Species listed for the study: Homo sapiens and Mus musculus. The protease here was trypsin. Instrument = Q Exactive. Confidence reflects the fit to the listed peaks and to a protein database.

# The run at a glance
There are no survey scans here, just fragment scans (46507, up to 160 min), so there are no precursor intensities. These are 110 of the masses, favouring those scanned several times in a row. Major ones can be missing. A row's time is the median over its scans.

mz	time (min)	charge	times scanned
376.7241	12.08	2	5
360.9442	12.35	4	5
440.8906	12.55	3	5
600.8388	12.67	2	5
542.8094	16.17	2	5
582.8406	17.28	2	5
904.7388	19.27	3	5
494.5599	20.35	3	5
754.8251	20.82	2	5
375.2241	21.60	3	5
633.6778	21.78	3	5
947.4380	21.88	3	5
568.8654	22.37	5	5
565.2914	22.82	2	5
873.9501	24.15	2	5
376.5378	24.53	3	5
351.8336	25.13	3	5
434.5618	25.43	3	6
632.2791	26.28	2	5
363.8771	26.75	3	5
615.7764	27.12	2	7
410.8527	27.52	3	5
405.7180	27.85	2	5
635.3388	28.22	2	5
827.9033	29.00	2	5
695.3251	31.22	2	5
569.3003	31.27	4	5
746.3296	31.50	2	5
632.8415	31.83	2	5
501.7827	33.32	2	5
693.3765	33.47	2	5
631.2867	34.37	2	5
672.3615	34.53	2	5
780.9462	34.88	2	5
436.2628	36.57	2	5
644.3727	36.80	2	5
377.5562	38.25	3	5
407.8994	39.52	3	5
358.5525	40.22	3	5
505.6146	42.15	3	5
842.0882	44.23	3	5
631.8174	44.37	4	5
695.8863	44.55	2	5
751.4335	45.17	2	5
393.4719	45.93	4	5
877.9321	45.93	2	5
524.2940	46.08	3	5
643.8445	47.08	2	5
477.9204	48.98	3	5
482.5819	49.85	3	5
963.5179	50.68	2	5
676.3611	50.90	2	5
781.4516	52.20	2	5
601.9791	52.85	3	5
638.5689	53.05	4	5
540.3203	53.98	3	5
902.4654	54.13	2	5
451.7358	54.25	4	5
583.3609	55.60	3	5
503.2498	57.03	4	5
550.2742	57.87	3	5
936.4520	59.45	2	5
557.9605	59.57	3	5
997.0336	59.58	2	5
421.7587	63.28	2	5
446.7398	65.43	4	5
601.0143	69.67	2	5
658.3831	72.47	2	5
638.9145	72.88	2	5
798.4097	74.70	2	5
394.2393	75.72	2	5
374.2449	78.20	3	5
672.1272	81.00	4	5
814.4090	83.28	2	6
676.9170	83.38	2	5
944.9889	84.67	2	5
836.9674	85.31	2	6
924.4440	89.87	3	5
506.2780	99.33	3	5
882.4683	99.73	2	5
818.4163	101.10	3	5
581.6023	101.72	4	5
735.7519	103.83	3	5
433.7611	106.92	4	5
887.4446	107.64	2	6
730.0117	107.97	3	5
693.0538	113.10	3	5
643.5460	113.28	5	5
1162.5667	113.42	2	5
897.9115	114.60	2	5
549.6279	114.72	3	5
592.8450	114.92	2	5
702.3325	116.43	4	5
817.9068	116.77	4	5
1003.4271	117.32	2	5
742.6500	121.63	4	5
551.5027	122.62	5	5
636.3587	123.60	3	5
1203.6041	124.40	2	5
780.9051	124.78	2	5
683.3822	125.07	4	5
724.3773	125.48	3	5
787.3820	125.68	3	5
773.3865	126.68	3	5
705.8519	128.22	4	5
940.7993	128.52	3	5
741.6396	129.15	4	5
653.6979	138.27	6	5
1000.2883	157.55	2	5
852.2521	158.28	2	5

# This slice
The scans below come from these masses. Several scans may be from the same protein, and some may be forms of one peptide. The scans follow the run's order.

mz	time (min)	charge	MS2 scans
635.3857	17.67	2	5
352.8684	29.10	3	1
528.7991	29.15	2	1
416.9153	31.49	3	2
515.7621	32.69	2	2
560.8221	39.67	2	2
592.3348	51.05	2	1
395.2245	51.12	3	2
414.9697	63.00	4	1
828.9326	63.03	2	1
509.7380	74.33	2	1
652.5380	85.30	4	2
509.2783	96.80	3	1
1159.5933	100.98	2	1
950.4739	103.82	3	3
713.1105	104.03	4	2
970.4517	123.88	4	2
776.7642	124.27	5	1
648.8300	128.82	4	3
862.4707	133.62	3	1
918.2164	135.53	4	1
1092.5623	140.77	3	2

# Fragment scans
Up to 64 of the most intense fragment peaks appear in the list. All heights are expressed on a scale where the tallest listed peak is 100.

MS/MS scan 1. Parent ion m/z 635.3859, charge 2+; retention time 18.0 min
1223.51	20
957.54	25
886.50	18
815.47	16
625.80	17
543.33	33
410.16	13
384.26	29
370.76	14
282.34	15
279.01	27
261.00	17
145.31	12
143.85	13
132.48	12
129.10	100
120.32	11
Match: ALKAAAAAQKQAK - fairly confident
From: Small ribosomal subunit protein uS15m (MRPS15, P82914)
Annotation:
| m/z | ion |
|---|---|
| 129.10 | y1-H2O |
| 543.33 | y11 2+ |
| 384.26 | b4 |
| 957.54 | y10 |
| 886.50 | y9 |
| 815.47 | y8 |

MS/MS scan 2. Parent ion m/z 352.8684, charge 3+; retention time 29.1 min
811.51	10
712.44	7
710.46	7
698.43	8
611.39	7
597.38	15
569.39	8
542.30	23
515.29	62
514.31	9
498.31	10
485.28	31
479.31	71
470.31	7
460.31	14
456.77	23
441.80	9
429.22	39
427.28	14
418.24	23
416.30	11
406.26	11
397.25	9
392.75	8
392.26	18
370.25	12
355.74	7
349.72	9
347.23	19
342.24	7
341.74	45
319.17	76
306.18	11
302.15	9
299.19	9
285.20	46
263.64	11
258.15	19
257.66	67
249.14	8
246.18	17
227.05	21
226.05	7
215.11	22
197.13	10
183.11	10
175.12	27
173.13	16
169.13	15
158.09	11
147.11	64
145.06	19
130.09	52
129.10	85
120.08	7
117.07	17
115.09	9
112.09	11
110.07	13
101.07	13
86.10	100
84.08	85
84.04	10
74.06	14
Match: SGQRIPVSGR - confident
From: Ferredoxin-2, mitochondrial (FDX2, Q6P4F2)
Annotation:
| m/z | ion |
|---|---|
| 86.10 | L/I immonium |
| 319.17 | y3 |
| 515.29 | y5 |
| 429.22 | b4 |
| 485.28 | y9 2+ |
| 175.12 | y1 |
| 418.24 | y4 |
| 456.77 | y8 2+ |
| 542.30 | b5 |
| 215.11 | b4 2+ |
| 145.06 | b2 |
| 117.07 | a2 |
| 101.07 | Q immonium |
| 112.09 | R-NH3 immonium |
| 158.09 | y1-NH3 |
| 306.18 | y6-NH3 2+ |
| 84.04 | Q-NH3 immonium |
| 514.31 | a5 |
| 302.15 | y3-NH3 |
| 249.14 | y5-H2O 2+ |
Probable second peptide in the scan: VGRKGVITVK (3+), giving y1 147.11, y2 246.18, y3 347.23, y4 460.31, b5 498.31, b6 597.38, b8 811.51

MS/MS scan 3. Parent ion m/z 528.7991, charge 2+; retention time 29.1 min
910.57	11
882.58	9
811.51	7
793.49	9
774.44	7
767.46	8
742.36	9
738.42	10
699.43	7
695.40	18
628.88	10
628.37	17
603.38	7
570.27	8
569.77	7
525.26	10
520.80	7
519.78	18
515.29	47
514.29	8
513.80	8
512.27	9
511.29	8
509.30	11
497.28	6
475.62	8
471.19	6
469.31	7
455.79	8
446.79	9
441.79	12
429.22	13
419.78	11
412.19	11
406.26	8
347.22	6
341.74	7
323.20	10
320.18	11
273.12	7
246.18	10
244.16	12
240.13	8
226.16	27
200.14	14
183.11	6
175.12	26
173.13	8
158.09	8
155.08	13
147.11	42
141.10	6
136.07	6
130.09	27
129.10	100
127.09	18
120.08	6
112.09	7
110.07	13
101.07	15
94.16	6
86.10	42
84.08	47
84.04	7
Same neutral mass as scan 2, at another charge and at about the same time. Shared peaks include scan 2's b4, y1 and y5.
Match: SGQRIPVSGR - confident
From: Ferredoxin-2, mitochondrial (FDX2, Q6P4F2)
Annotation:
| m/z | ion |
|---|---|
| 515.29 | y5 |
| 86.10 | L/I immonium |
| 175.12 | y1 |
| 519.78 | parent-H2O 2+ |
| 628.37 | y6 |
| 101.07 | Q immonium |
| 429.22 | b4 |
| 412.19 | b4-NH3 |
| 320.18 | b6 2+ |
| 525.26 | b5-NH3 |
| 738.42 | b7 |
| 767.46 | y7-NH3 |
| 158.09 | y1-NH3 |
| 112.09 | R-NH3 immonium |
| 84.04 | Q-NH3 immonium |
| 273.12 | b3 |
| 497.28 | y5-H2O |

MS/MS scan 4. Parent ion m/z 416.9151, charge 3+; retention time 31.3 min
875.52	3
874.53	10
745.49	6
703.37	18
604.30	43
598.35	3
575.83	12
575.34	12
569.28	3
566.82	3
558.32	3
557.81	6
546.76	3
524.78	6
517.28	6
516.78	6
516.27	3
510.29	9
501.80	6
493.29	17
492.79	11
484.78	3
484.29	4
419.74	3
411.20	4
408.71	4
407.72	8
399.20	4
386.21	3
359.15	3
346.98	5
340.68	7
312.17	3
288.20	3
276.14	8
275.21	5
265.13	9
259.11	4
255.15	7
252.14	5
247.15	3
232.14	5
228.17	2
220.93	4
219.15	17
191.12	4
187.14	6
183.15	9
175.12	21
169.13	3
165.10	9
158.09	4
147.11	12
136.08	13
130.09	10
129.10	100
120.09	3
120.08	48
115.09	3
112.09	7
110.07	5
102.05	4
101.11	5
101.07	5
Match: VFQETQKLKK - confident
From: Small ribosomal subunit protein uS15m (MRPS15, P82914)
Annotation:
| m/z | ion |
|---|---|
| 129.10 | y1-H2O |
| 120.08 | F immonium |
| 219.15 | a2 |
| 493.29 | y8-NH3 2+ |
| 575.83 | y9 2+ M+1 |
| 147.11 | y1 |
| 575.34 | y9 2+ |
| 492.79 | y8-H2O 2+ |
| 130.09 | y1-NH3 |
| 874.53 | y7 |
| 501.80 | y8 2+ |
| 745.49 | y6 |
| 101.11 | K immonium |
| 101.07 | Q immonium |
| 275.21 | y2 |
| 102.05 | E immonium |
| 247.15 | b2 |
| 566.82 | y9-NH3 2+ |
| 359.15 | internal-QET |

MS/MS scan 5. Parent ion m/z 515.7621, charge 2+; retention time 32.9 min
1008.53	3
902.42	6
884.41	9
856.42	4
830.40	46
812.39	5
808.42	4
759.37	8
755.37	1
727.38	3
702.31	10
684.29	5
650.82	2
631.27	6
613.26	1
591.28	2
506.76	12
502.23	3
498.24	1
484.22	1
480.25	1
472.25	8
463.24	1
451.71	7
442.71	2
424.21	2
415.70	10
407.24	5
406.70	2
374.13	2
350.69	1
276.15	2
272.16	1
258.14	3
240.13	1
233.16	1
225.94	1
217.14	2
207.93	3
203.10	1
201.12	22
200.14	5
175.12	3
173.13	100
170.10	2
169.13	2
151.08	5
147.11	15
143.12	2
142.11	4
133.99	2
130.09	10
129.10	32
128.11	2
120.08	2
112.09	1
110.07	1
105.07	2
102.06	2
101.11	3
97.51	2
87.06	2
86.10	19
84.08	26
Match: KAGGTGPGEEK - leaning
From: Acylamino-acid-releasing enzyme (APEH, P13798), if the peptide is right
Annotation:
| m/z | ion |
|---|---|
| 129.10 | y1-H2O |
| 84.08 | K-NH3 immonium |
| 147.11 | y1 |
| 506.76 | parent-H2O 2+ |
| 130.09 | y1-NH3 |
| 884.41 | b10 |
| 472.25 | b6 |
| 451.71 | y10 2+ |
| 902.42 | y10 |
| 200.14 | b2 |
| 856.42 | a10 |
| 727.38 | a9 |
| 258.14 | y2-H2O |
| 101.11 | a1 |
| 102.06 | E immonium |
| 442.71 | b10 2+ |
| 276.15 | y2 |
| 240.13 | b3-NH3 |
| 755.37 | b9 |

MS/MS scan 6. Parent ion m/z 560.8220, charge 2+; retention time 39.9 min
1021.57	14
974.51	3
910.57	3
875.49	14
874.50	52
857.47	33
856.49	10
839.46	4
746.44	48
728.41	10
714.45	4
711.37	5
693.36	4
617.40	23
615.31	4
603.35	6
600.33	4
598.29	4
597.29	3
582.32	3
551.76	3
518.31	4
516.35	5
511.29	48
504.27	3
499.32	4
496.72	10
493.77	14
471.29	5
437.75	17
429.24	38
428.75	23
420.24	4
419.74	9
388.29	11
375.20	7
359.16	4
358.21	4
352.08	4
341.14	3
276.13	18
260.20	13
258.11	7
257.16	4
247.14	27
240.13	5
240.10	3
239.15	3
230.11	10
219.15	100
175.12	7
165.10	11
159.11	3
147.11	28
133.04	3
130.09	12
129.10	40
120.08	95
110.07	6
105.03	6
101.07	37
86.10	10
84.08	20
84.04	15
Compared with scan 4, the neutral mass is about 128.09 Da lighter. Recurring here: scan 4's b2 and y1. Shifted by that mass, divided by the ion's charge: that scan's y6 to 617.40 (y5 here), y7 to 746.44 (y6 here), y8 2+ to 437.75 (y7 2+ here), y9 2+ to 511.29 (y8 2+ here).
Match: VFQETQKLK - confident
From: Small ribosomal subunit protein uS15m (MRPS15, P82914)
Annotation:
| m/z | ion |
|---|---|
| 219.15 | a2 |
| 120.08 | F immonium |
| 874.50 | y7 |
| 511.29 | y8 2+ |
| 746.44 | y6 |
| 129.10 | y1-H2O |
| 429.24 | y7-NH3 2+ |
| 101.07 | Q immonium |
| 857.47 | y7-NH3 |
| 147.11 | y1 |
| 247.14 | b2 |
| 617.40 | y5 |
| 428.75 | y7-H2O 2+ |
| 84.08 | K-NH3 immonium |
| 276.13 | internal-FQ |
| 437.75 | y7 2+ |
| 84.04 | E-H2O immonium |
| 1021.57 | y8 |
| 260.20 | y2 |
| 130.09 | y1-NH3 |
| 388.29 | y3 |
| 856.49 | y7-H2O |
| 86.10 | L/I immonium |
| 230.11 | internal-TQ |
| 258.11 | internal-QE |
| 375.20 | b3 |
| 516.35 | y4 |
| 471.29 | internal-TQKL |
| 257.16 | internal-QK |
| 358.21 | internal-TQK |
| 359.16 | internal-QET |
| 499.32 | y4-NH3 |
| 240.10 | internal-QE-H2O |
| 341.14 | internal-QET-H2O |

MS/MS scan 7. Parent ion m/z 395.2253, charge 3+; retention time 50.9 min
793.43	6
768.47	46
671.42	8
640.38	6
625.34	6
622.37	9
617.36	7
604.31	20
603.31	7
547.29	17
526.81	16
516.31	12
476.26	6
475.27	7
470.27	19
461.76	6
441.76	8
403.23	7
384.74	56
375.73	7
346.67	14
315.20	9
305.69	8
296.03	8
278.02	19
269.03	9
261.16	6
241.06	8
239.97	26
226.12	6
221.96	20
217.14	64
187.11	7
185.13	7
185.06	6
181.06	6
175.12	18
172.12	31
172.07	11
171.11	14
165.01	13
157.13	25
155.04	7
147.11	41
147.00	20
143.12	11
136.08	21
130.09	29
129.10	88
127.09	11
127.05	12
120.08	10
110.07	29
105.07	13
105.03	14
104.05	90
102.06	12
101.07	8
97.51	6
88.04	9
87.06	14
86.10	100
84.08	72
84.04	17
Match: MLGNPSRLPAK - confident
From: Peptidyl-prolyl cis-trans isomerase FKBP8 (FKBP8, Q14318)
Annotation:
| m/z | ion |
|---|---|
| 86.10 | L/I immonium |
| 104.05 | M immonium |
| 129.10 | y1-H2O |
| 84.08 | K-NH3 immonium |
| 217.14 | a2 |
| 384.74 | y7 2+ |
| 768.47 | y7 |
| 147.11 | y1 |
| 130.09 | y1-NH3 |
| 470.27 | y9 2+ |
| 526.81 | y10 2+ |
| 171.11 | internal-LG |
| 87.06 | N immonium |
| 172.07 | internal-GN |
| 143.12 | internal-LG-CO |
| 622.37 | internal-PSRLPA |
| 315.20 | y3 |
| 441.76 | y8 2+ |
| 671.42 | y6 |
| 375.73 | y7-H2O 2+ |
| 461.76 | y9-NH3 2+ |

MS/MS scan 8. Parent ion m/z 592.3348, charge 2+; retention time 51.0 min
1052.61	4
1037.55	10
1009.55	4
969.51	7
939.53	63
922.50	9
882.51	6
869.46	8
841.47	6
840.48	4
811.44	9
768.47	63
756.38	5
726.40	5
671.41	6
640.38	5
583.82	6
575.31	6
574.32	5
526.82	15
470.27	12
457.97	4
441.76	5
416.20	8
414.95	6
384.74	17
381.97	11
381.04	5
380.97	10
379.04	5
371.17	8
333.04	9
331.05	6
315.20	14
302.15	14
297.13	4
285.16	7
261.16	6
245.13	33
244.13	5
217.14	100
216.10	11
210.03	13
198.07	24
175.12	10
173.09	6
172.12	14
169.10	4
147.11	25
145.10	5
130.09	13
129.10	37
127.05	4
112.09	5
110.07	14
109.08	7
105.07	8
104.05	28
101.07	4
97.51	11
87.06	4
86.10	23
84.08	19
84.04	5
The same neutral mass as scan 7, at another charge and at about the same time. Shared peaks include scan 7's y1, y3, y6, y7, y7 2+, y8 2+, y9 2+ and y10 2+.
Match: MLGNPSRLPAK - confident
From: Peptidyl-prolyl cis-trans isomerase FKBP8 (FKBP8, Q14318)
Annotation:
| m/z | ion |
|---|---|
| 217.14 | a2 |
| 768.47 | y7 |
| 939.53 | y9 |
| 129.10 | y1-H2O |
| 245.13 | b2 |
| 104.05 | M immonium |
| 147.11 | y1 |
| 86.10 | L/I immonium |
| 84.08 | K-NH3 immonium |
| 384.74 | y7 2+ |
| 526.82 | y10 2+ |
| 315.20 | y3 |
| 302.15 | b3 |
| 130.09 | y1-NH3 |
| 470.27 | y9 2+ |
| 1037.55 | b10 |
| 869.46 | b8 |
| 416.20 | b4 |
| 285.16 | internal-LGN |
| 671.41 | y6 |
| 882.51 | y8 |
| 583.82 | parent-NH3 2+ |
| 841.47 | a8 |
| 112.09 | R-NH3 immonium |
| 756.38 | b7 |
| 441.76 | y8 2+ |
| 87.06 | N immonium |
| 1052.61 | y10 |
| 169.10 | internal-PA |

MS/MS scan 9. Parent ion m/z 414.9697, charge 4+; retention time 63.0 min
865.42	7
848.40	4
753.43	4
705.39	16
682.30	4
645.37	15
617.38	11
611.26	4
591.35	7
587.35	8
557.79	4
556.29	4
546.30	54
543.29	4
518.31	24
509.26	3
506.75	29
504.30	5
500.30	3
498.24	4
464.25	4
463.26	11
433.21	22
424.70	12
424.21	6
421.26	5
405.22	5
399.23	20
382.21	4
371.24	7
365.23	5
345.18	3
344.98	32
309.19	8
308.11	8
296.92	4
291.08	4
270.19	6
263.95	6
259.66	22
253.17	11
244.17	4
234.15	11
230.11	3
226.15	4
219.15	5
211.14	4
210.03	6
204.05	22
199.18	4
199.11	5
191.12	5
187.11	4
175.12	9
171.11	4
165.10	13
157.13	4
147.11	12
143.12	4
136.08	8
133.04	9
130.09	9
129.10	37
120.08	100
Match: LREFVFC[+57.0215]NKTQSK - confident
From: Large ribosomal subunit protein bL35m (MRPL35, Q9NZE8)
Annotation:
| m/z | ion |
|---|---|
| 120.08 | F immonium |
| 546.30 | b4 |
| 129.10 | y1-H2O |
| 506.75 | y8 2+ |
| 518.31 | a4 |
| 433.21 | y7 2+ |
| 399.23 | b3 |
| 705.39 | y6 |
| 645.37 | b5 |
| 424.70 | y7-NH3 2+ |
| 147.11 | y1 |
| 463.26 | y4 |
| 253.17 | b2-NH3 |
| 234.15 | y2 |
| 617.38 | a5 |
| 130.09 | y1-NH3 |
| 133.04 | C(cam) immonium |
| 308.11 | internal-FC[+57.0215] |
| 865.42 | y7 |
| 371.24 | a3 |
| 591.35 | y5 |
| 424.21 | y7-H2O 2+ |
| 270.19 | b2 |
| 191.12 | b3-H2O 2+ |
| 498.24 | y8-NH3 2+ |
| 556.29 | y9 2+ |
| 382.21 | b3-NH3 |
| 848.40 | y7-NH3 |
| 345.18 | y3-NH3 |
| 230.11 | internal-TQ |

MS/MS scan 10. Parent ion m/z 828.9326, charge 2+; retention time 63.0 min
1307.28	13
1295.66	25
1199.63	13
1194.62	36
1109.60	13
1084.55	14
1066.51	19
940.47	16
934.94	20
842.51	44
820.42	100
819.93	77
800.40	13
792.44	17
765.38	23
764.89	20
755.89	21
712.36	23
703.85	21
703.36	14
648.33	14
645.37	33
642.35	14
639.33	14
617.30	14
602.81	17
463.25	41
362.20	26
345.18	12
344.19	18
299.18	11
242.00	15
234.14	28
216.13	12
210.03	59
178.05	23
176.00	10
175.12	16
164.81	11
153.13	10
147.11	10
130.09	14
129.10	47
The same neutral mass as scan 9, at another charge and at about the same time. The peaks in common include that scan's b5, y1, y2 and y4.
Match: LREFVFC[+57.0215]NKTQSK - confident
From: Large ribosomal subunit protein bL35m (MRPL35, Q9NZE8)
Annotation:
| m/z | ion |
|---|---|
| 820.42 | parent-NH3 2+ |
| 819.93 | parent-H2O 2+ |
| 129.10 | y1-H2O |
| 463.25 | y4 |
| 1194.62 | b9 |
| 645.37 | b5 |
| 234.14 | y2 |
| 362.20 | y3 |
| 1295.66 | b10 |
| 712.36 | b11 2+ |
| 755.89 | b12 2+ |
| 703.85 | b11-NH3 2+ |
| 1066.51 | b8 |
| 344.19 | y3-H2O |
| 792.44 | b6 |
| 130.09 | y1-NH3 |
| 648.33 | b10 2+ |
| 639.33 | b10-H2O 2+ |
| 703.36 | b11-H2O 2+ |
| 345.18 | y3-NH3 |
| 216.13 | y2-H2O |
| 147.11 | y1 |

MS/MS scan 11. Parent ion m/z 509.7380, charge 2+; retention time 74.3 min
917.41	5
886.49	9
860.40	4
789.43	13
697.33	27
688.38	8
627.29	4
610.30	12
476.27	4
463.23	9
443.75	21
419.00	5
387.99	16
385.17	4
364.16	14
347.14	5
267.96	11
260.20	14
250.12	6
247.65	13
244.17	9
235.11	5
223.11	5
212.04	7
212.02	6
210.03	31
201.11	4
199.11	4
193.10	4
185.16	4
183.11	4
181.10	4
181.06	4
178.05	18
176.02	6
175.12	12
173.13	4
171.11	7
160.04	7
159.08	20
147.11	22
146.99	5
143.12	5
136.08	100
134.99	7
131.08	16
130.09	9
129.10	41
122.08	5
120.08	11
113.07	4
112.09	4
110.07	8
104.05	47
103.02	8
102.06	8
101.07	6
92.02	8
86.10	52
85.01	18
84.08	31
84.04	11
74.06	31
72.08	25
Match: TGYSFVNCK - confident
From: Elongation factor Ts, mitochondrial (TSFM, P43897)
Annotation:
| m/z | ion |
|---|---|
| 136.08 | Y immonium |
| 129.10 | y1-H2O |
| 74.06 | a1 |
| 84.08 | K-NH3 immonium |
| 697.33 | y6 |
| 72.08 | V immonium |
| 147.11 | y1 |
| 159.08 | b2 |
| 131.08 | a2 |
| 364.16 | y3 |
| 610.30 | y5 |
| 120.08 | F immonium |
| 463.23 | y4 |
| 130.09 | y1-NH3 |
| 250.12 | y2 |
| 347.14 | y3-NH3 |
| 917.41 | y8 |
| 860.40 | y7 |

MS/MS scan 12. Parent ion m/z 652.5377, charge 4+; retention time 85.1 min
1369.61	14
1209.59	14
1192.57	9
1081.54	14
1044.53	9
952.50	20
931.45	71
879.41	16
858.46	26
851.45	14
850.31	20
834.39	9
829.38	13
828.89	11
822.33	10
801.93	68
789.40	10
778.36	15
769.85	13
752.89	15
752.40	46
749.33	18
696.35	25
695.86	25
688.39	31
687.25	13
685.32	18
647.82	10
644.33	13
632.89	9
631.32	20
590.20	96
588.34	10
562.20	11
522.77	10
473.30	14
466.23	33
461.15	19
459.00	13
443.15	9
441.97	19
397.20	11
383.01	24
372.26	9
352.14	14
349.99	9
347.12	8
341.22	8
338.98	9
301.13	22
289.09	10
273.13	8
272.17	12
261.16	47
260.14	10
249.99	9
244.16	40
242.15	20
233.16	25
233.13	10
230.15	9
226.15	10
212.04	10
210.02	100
Match: HYC[+57.0215]EPYTTWC[+57.0215]QETYSQTKPK - confident
From: MICOS complex subunit MIC26 (APOO, Q9BUR5)
Annotation:
| m/z | ion |
|---|---|
| 590.20 | b4 |
| 244.16 | y2 |
| 688.39 | y6 |
| 301.13 | b2 |
| 850.31 | b6 |
| 952.50 | y8 |
| 461.15 | b3 |
| 685.32 | y11 2+ |
| 879.41 | y14 2+ |
| 778.36 | y12 2+ |
| 1209.59 | y10 |
| 851.45 | y7 |
| 473.30 | y4 |
| 1369.61 | y11 |
| 1081.54 | y9 |
| 687.25 | b5 |
| 769.85 | y12-NH3 2+ |
| 828.89 | y13 2+ |
| 562.20 | a4 |
| 226.15 | y2-H2O |
| 372.26 | y3 |
| 1192.57 | y10-NH3 |
| 443.15 | b3-H2O |
| 273.13 | a2 |

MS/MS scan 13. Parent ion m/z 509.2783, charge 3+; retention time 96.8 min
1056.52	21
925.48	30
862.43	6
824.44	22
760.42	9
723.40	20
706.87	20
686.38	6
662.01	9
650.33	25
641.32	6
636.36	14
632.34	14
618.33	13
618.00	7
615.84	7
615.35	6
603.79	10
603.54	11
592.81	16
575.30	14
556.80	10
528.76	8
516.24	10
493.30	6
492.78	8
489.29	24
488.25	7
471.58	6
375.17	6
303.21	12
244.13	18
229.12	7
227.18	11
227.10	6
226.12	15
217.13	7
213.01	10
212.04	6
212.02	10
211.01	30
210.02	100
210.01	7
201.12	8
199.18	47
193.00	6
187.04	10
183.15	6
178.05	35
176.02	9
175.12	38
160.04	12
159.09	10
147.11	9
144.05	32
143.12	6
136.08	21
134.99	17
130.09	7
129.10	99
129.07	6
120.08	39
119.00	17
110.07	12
Match: LLDKMTTSFWKR - confident
From: Large ribosomal subunit protein bL35m (MRPL35, Q9NZE8)
Annotation:
| m/z | ion |
|---|---|
| 199.18 | a2 |
| 120.08 | F immonium |
| 175.12 | y1 |
| 925.48 | y7 |
| 650.33 | y10 2+ |
| 489.29 | y3 |
| 824.44 | y6 |
| 1056.52 | y8 |
| 706.87 | y11 2+ |
| 723.40 | y5 |
| 592.81 | y9 2+ |
| 636.36 | y4 |
| 303.21 | y2 |
| 227.18 | b2 |
| 159.09 | W immonium |
| 603.79 | b10-NH3 2+ |
| 528.76 | y8 2+ |
| 488.25 | internal-LDKM |
| 641.32 | y10-H2O 2+ |
| 375.17 | internal-DKM |
| 471.58 | y11 3+ |

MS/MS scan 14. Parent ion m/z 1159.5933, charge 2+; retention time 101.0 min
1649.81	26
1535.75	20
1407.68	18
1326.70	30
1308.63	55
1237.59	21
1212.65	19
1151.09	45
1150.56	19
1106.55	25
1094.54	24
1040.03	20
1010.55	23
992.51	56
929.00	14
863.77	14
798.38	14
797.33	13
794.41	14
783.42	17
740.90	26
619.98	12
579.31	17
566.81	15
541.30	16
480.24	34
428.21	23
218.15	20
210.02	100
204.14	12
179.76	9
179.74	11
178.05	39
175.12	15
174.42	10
Match: LIGDAAKNQVAMNPTNTVFDAK - confident
From: Heat shock cognate 71 kDa protein (HSPA8, P11142)
Annotation:
| m/z | ion |
|---|---|
| 992.51 | y9 |
| 1308.63 | y12 |
| 1151.09 | parent-NH3 2+ |
| 480.24 | y4 |
| 1326.70 | b13 |
| 1649.81 | y15 |
| 1106.55 | y10 |
| 1094.54 | y21-NH3 2+ |
| 1010.55 | b10 |
| 1237.59 | y11 |
| 1535.75 | y14 |
| 218.15 | y2 |
| 1212.65 | b12 |
| 1407.68 | y13 |
| 783.42 | b8 |
| 579.31 | y5 |
| 541.30 | b6 |
| 794.41 | y7 |

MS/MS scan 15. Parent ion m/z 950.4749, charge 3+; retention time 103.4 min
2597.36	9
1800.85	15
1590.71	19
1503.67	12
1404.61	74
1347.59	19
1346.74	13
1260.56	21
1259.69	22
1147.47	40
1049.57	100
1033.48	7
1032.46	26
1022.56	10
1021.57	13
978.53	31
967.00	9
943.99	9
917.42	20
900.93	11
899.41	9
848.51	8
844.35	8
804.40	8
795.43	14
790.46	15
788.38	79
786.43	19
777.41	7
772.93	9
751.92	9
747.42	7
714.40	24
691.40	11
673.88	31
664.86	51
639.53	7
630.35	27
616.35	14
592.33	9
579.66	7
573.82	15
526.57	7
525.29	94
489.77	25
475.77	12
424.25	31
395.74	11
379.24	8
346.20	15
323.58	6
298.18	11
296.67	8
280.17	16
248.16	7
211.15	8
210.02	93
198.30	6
Match: RLGQHVVGMAPLSVGSLDDEPGGEAETK - confident
From: Elongation factor Ts, mitochondrial (TSFM, P43897)
Annotation:
| m/z | ion |
|---|---|
| 1049.57 | b10 |
| 525.29 | b10 2+ |
| 788.38 | y8 |
| 1404.61 | y14 |
| 664.86 | b13-H2O 2+ |
| 1147.47 | y11 |
| 424.25 | b8 2+ |
| 673.88 | b13 2+ |
| 978.53 | b9 |
| 630.35 | b12 2+ |
| 1032.46 | y10 |
| 489.77 | b9 2+ |
| 714.40 | b14-H2O 2+ |
| 1259.69 | b12 |
| 1260.56 | y12 |
| 917.42 | y9 |
| 1347.59 | y13 |
| 1590.71 | y16 |
| 786.43 | b16-H2O 2+ |
| 280.17 | internal-PLS-H2O |
| 573.82 | b11 2+ |
| 790.46 | b7 |
| 346.20 | b6 2+ |
| 1800.85 | y18 |
| 795.43 | b16 2+ |
| 1346.74 | b13 |
| 1021.57 | a10 |
| 1503.67 | y15 |
| 395.74 | b7 2+ |
| 298.18 | internal-PLS |
| 900.93 | y18 2+ |
| 691.40 | b6 |
| 899.41 | y9-H2O |
| 967.00 | b19 2+ |
| 592.33 | b5 |
| 751.92 | b15 2+ |
| 296.67 | b5 2+ |
| 211.15 | internal-PL |
| 248.16 | y2 |

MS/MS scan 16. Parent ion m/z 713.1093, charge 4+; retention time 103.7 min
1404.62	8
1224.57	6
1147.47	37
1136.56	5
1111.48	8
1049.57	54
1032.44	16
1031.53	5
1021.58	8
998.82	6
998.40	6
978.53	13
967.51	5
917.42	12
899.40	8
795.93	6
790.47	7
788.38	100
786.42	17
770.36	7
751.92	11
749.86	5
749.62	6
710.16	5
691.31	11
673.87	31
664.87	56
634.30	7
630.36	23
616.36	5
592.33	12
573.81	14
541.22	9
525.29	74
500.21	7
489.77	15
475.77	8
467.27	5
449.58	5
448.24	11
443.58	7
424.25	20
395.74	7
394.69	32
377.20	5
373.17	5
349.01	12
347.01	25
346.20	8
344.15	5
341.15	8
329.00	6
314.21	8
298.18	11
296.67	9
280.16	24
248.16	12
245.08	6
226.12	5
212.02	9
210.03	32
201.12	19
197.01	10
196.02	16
Same neutral mass as scan 15, in a different charge state and at about the same time. Shared peaks include that scan's b13 2+, b15 2+, y2, y8, y9, y10, y11 and y14.
Match: RLGQHVVGMAPLSVGSLDDEPGGEAETK - confident
From: Elongation factor Ts, mitochondrial (TSFM, P43897)
Annotation:
| m/z | ion |
|---|---|
| 788.38 | y8 |
| 525.29 | b10 2+ |
| 664.87 | b13-H2O 2+ |
| 1049.57 | b10 |
| 1147.47 | y11 |
| 394.69 | y8 2+ |
| 673.87 | b13 2+ |
| 280.16 | internal-PLS-H2O |
| 630.36 | b12 2+ |
| 424.25 | b8 2+ |
| 201.12 | internal-LS |
| 786.42 | b16-H2O 2+ |
| 1032.44 | y10 |
| 489.77 | b9 2+ |
| 573.81 | b11 2+ |
| 978.53 | b9 |
| 248.16 | y2 |
| 592.33 | b5 |
| 917.42 | y9 |
| 448.24 | y4 |
| 751.92 | b15 2+ |
| 298.18 | internal-PLS |
| 541.22 | internal-PGGEAE |
| 296.67 | b5 2+ |
| 346.20 | b6 2+ |
| 899.40 | y9-H2O |
| 1404.62 | y14 |
| 1021.58 | a10 |
| 341.15 | internal-EPGG |
| 790.47 | b7 |
| 634.30 | y6 |
| 770.36 | y8-H2O |
| 395.74 | b7 2+ |
| 245.08 | internal-DE |
| 377.20 | y3 |
| 344.15 | internal-LDD |
| 1031.53 | b20 2+ |
| 449.58 | b13 3+ |
| 373.17 | internal-GSLD |

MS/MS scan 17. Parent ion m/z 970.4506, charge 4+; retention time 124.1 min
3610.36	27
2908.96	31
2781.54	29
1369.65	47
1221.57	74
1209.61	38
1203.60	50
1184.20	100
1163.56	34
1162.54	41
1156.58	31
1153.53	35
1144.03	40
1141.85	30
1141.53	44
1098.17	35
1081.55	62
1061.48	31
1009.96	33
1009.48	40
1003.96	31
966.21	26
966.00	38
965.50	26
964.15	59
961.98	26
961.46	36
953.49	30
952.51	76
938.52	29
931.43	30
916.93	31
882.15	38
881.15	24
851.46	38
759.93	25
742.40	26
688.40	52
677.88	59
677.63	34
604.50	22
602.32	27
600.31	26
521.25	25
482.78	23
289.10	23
Compared with scan 12, this peptide measures about 1271.65 Da heavier. The peaks in common include scan 12's y6, y7, y8, y9 and y10.
Match: SQ[+0.9840]LEESISQLRHYC[+57.0215]EPYTTWC[+57.0215]QETYSQTKPK - tentative or SQLEESISQ[+0.9840]LRHYC[+57.0215]EPYTTWC[+57.0215]QETYSQTKPK - doubtful or SQLEESISQLRHYC[+57.0215]EPYTTWC[+57.0215]QETYSQTKPK as its M+1 isotope - doubtful
Either deamidation, or the instrument picked a heavier isotope.
From: MICOS complex subunit MIC26 (APOO, Q9BUR5)
Annotation (best match):
| m/z | ion |
|---|---|
| 952.51 | y8 |
| 1221.57 | y29 3+ |
| 1081.55 | y9 |
| 688.40 | y6 |
| 1369.65 | y11 |
| 1162.54 | b19 2+ |
| 1009.48 | y16 2+ |
| 851.46 | y7 |
| 1209.61 | y10 |
| 1153.53 | b19-H2O 2+ |
| 1061.48 | b17 2+ |
| 931.43 | b15 2+ |
| 966.21 | parent-NH3 4+ |

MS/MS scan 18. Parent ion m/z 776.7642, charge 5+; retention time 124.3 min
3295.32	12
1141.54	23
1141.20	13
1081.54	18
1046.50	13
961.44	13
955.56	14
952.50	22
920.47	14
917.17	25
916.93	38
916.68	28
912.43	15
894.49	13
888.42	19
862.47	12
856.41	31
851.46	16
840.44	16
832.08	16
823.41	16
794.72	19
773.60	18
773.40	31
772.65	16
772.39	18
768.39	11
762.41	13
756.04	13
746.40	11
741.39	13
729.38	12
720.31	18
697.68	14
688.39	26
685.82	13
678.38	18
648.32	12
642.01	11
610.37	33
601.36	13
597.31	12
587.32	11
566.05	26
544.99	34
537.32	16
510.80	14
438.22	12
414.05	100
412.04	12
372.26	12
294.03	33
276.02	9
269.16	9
Match: SQLEESISQLRHYC[+57.0215]EPYTTWC[+57.0215]QETYSQTKPK as its M+2 isotope - tentative
From: MICOS complex subunit MIC26 (APOO, Q9BUR5), if the peptide is right
Annotation:
| m/z | ion |
|---|---|
| 688.39 | y6 |
| 952.50 | y8 |
| 1081.54 | y9 |
| 851.46 | y7 |
| 601.36 | y5 |
| 372.26 | y3 |

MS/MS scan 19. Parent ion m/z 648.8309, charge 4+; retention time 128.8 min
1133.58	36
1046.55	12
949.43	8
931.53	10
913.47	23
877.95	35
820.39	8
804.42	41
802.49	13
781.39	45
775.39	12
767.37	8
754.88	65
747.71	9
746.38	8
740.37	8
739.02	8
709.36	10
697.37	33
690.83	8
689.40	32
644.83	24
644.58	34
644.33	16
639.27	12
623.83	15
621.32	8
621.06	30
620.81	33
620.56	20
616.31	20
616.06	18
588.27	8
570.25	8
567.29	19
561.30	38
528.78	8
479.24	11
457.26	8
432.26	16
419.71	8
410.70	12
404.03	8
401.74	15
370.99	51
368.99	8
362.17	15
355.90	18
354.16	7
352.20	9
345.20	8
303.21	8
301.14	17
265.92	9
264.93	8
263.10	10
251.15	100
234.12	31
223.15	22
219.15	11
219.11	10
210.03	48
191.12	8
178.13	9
Match: LAM[+15.9949]SKKEELEEELDEAVERSLK - fairly confident
From: Neuroendocrine convertase 2 (PCSK2, P16519)
Annotation:
| m/z | ion |
|---|---|
| 804.42 | b7 |
| 644.58 | parent-NH3 4+ |
| 620.81 | y21 4+ M+1 |
| 621.06 | y21 4+ M+2 |
| 644.83 | y11 2+ |
| 620.56 | y21 4+ |
| 644.33 | parent-H2O 4+ |
| 401.74 | y7 2+ |
| 802.49 | y7 |
| 1046.55 | b9 |
| 709.36 | y12 2+ |
| 931.53 | y8 |
| 457.26 | y8-H2O 2+ |

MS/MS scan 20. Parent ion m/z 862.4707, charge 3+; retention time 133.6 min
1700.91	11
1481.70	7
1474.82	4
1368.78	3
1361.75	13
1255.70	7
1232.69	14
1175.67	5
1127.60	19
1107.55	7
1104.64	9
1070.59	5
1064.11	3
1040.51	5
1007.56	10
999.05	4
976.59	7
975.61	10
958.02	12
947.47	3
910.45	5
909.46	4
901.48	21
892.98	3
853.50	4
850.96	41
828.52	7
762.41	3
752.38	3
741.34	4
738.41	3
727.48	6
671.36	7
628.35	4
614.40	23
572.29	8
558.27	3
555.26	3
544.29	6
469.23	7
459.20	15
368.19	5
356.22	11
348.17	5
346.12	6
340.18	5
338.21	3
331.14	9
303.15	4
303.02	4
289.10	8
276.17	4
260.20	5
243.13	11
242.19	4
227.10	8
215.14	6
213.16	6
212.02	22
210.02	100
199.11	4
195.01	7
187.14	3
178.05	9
Match: LGC[+57.0215]QIVLTPELEGAEFTLPKITR - confident
From: Ferredoxin-2, mitochondrial (FDX2, Q6P4F2)
Annotation:
| m/z | ion |
|---|---|
| 850.96 | y15 2+ |
| 614.40 | y5 |
| 901.48 | y16 2+ |
| 459.20 | b4 |
| 1232.69 | y11 |
| 1361.75 | y12 |
| 958.02 | y17 2+ |
| 1700.91 | y15 |
| 243.13 | internal-EL |
| 975.61 | y8 |
| 1007.56 | y18 2+ |
| 331.14 | b3 |
| 1104.64 | y9 |
| 227.10 | internal-PE |
| 572.29 | b5 |
| 289.10 | internal-C[+57.0215]Q |
| 828.52 | y7 |
| 469.23 | internal-PELE |
| 671.36 | b6 |
| 346.12 | internal-GC[+57.0215]Q |
| 727.48 | y6 |
| 213.16 | internal-IV |
| 544.29 | a5 |
| 215.14 | internal-LT |
| 340.18 | internal-PEL |
| 1175.67 | y10 |
| 242.19 | internal-KI |
| 1474.82 | y13 |
| 199.11 | internal-TP |
| 303.15 | a3 |
| 276.17 | y2 |
| 999.05 | y18-NH3 2+ |
| 555.26 | b5-NH3 |
| 187.14 | internal-LT-CO |
| 1064.11 | y19 2+ |
| 892.98 | y16-NH3 2+ |

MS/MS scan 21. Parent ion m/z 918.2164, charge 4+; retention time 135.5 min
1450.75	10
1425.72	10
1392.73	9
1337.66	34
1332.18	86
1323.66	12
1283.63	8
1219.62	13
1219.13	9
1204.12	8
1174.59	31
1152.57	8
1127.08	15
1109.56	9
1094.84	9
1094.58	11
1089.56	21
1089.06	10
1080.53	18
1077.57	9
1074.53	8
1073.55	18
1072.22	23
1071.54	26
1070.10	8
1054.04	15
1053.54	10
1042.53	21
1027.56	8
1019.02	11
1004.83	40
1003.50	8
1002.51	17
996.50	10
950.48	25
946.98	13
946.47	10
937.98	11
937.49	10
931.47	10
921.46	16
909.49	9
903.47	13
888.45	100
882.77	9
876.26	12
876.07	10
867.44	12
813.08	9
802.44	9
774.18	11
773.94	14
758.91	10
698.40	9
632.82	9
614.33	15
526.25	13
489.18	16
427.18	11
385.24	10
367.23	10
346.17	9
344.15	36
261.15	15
Match: VDELSLYSVPEGQSKYVEEARSQLEESISQLR as its M+1 isotope - fairly confident
From: MICOS complex subunit MIC26 (APOO, Q9BUR5)
Annotation:
| m/z | ion |
|---|---|
| 888.45 | y23 3+ |
| 1332.18 | y23 2+ |
| 1004.83 | y26 3+ |
| 344.15 | b3 |
| 1071.54 | y28 3+ |
| 950.48 | y25 3+ |
| 1042.53 | y27 3+ |
| 921.46 | y24 3+ |
| 526.25 | b5-H2O |
| 903.47 | b24 3+ |
| 1323.66 | y23-NH3 2+ |
| 1019.02 | y17 2+ |
| 758.91 | y13 2+ |
| 937.49 | y16 2+ |
| 946.47 | b25 3+ |
| 1219.13 | y21 2+ |
| 813.08 | y21 3+ |
| 1003.50 | b18-H2O 2+ |
| 1074.53 | y18-NH3 2+ |
| 1283.63 | y22 2+ |

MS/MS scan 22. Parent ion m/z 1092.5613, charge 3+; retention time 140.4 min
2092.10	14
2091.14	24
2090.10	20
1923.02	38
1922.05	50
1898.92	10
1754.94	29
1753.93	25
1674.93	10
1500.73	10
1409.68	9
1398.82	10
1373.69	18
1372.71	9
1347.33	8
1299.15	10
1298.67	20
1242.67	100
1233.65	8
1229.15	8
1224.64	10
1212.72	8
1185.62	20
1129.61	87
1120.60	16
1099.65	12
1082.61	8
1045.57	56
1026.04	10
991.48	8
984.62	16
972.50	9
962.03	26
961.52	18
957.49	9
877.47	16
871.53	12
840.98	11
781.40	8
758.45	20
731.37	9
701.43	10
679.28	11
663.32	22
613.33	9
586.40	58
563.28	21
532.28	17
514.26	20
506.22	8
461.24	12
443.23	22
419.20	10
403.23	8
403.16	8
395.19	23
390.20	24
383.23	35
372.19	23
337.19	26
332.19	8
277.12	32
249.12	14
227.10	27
Match: EFLAAMEPEPAPAPAPEEWLDILGN[+0.9840]GLLRK - confident
From: Peptidyl-prolyl cis-trans isomerase FKBP8 (FKBP8, Q14318)
Annotation:
| m/z | ion |
|---|---|
| 1242.67 | y23 2+ |
| 1129.61 | y21 2+ |
| 586.40 | y5 |
| 1045.57 | y19 2+ |
| 1922.05 | y17 |
| 277.12 | b2 |
| 1754.94 | y15 M+1 |
| 227.10 | internal-EP |
| 962.03 | y17 2+ M+1 |
| 337.19 | internal-PAPA |
| 1753.93 | y15 |
| 390.20 | b3 |
| 395.19 | internal-PEPA |
| 372.19 | b3-H2O |
| 663.32 | b6 |
| 443.23 | b4-H2O |
| 563.28 | internal-PEPAPA |
| 758.45 | y7 |
| 1298.67 | y24-NH3 2+ |
| 1185.62 | y22-NH3 2+ |
| 2090.10 | y19 |
| 514.26 | b5-H2O |
| 961.52 | y17 2+ |
| 532.28 | b5 |
| 877.47 | y15 2+ |
| 984.62 | y9 |
| 1120.60 | y21-H2O 2+ |
| 249.12 | a2 |
| 461.24 | b4 |
| 1099.65 | y10 |
| 871.53 | y8 |
| 1398.82 | y12 |
| 701.43 | y6 |
| 1372.71 | y25 2+ |
| 1212.72 | y11 |
| 1082.61 | y10-NH3 |
| 403.16 | internal-AAME |
| 1233.65 | y23-H2O 2+ |
| 332.19 | internal-FLA |
| 403.23 | internal-FLAA |

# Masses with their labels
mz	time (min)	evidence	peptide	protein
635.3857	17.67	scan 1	ALKAAAAAQKQAK	MRPS15
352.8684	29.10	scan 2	SGQRIPVSGR	FDX2
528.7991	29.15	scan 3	SGQRIPVSGR	FDX2
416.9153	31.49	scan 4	VFQETQKLKK	MRPS15
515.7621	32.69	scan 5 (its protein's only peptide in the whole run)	KAGGTGPGEEK (uncertain)	APEH, if the peptide is right (rests on one peptide)
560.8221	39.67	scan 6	VFQETQKLK	MRPS15
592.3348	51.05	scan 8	MLGNPSRLPAK	FKBP8
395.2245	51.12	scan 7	MLGNPSRLPAK	FKBP8
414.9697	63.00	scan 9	LREFVFC[+57.0215]NKTQSK	MRPL35
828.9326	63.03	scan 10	LREFVFC[+57.0215]NKTQSK	MRPL35
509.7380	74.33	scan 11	TGYSFVNCK	TSFM
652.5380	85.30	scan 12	HYC[+57.0215]EPYTTWC[+57.0215]QETYSQTKPK	APOO
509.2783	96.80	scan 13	LLDKMTTSFWKR	MRPL35
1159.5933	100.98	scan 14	LIGDAAKNQVAMNPTNTVFDAK	HSPA8
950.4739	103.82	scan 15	RLGQHVVGMAPLSVGSLDDEPGGEAETK	TSFM
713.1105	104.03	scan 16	RLGQHVVGMAPLSVGSLDDEPGGEAETK	TSFM
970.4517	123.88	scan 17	SQ[+0.9840]LEESISQLRHYC[+57.0215]EPYTTWC[+57.0215]QETYSQTKPK (uncertain)	APOO
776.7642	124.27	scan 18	SQLEESISQLRHYC[+57.0215]EPYTTWC[+57.0215]QETYSQTKPK as its M+2 isotope (uncertain)	APOO, if the peptide is right
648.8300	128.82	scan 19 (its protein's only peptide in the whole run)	LAM[+15.9949]SKKEELEEELDEAVERSLK	PCSK2 (rests on one peptide)
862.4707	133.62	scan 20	LGC[+57.0215]QIVLTPELEGAEFTLPKITR	FDX2
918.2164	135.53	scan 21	VDELSLYSVPEGQSKYVEEARSQLEESISQLR as its M+1 isotope	APOO
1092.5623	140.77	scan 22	EFLAAMEPEPAPAPAPEEWLDILGN[+0.9840]GLLRK	FKBP8

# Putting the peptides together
- Scans 1, 4 and 6: 3 peptides of Small ribosomal subunit protein uS15m (MRPS15, P82914). These scans cover residues 213-222 and 226-238 of its 257 residues.
- Scans 2, 3 and 20: 2 peptides of Ferredoxin-2, mitochondrial (FDX2, Q6P4F2). These scans cover residues 76-85 and 149-171 of its 183 residues.
- Scans 7, 8 and 22: 2 peptides of Peptidyl-prolyl cis-trans isomerase FKBP8 (FKBP8, Q14318). These scans cover residues 75-104 and 367-377 of its 412 residues.
- Scans 9, 10 and 13: 2 peptides of Large ribosomal subunit protein bL35m (MRPL35, Q9NZE8). These scans cover residues 144-168 of its 188 residues.
- Scans 11, 15 and 16: 2 peptides of Elongation factor Ts, mitochondrial (TSFM, P43897). These scans cover residues 57-65 and 255-282 of its 325 residues.
- Scans 12, 17 and 21: 3 peptides of MICOS complex subunit MIC26 (APOO, Q9BUR5). These scans cover residues 37-88 of its 198 residues. Scan 18 may belong here too.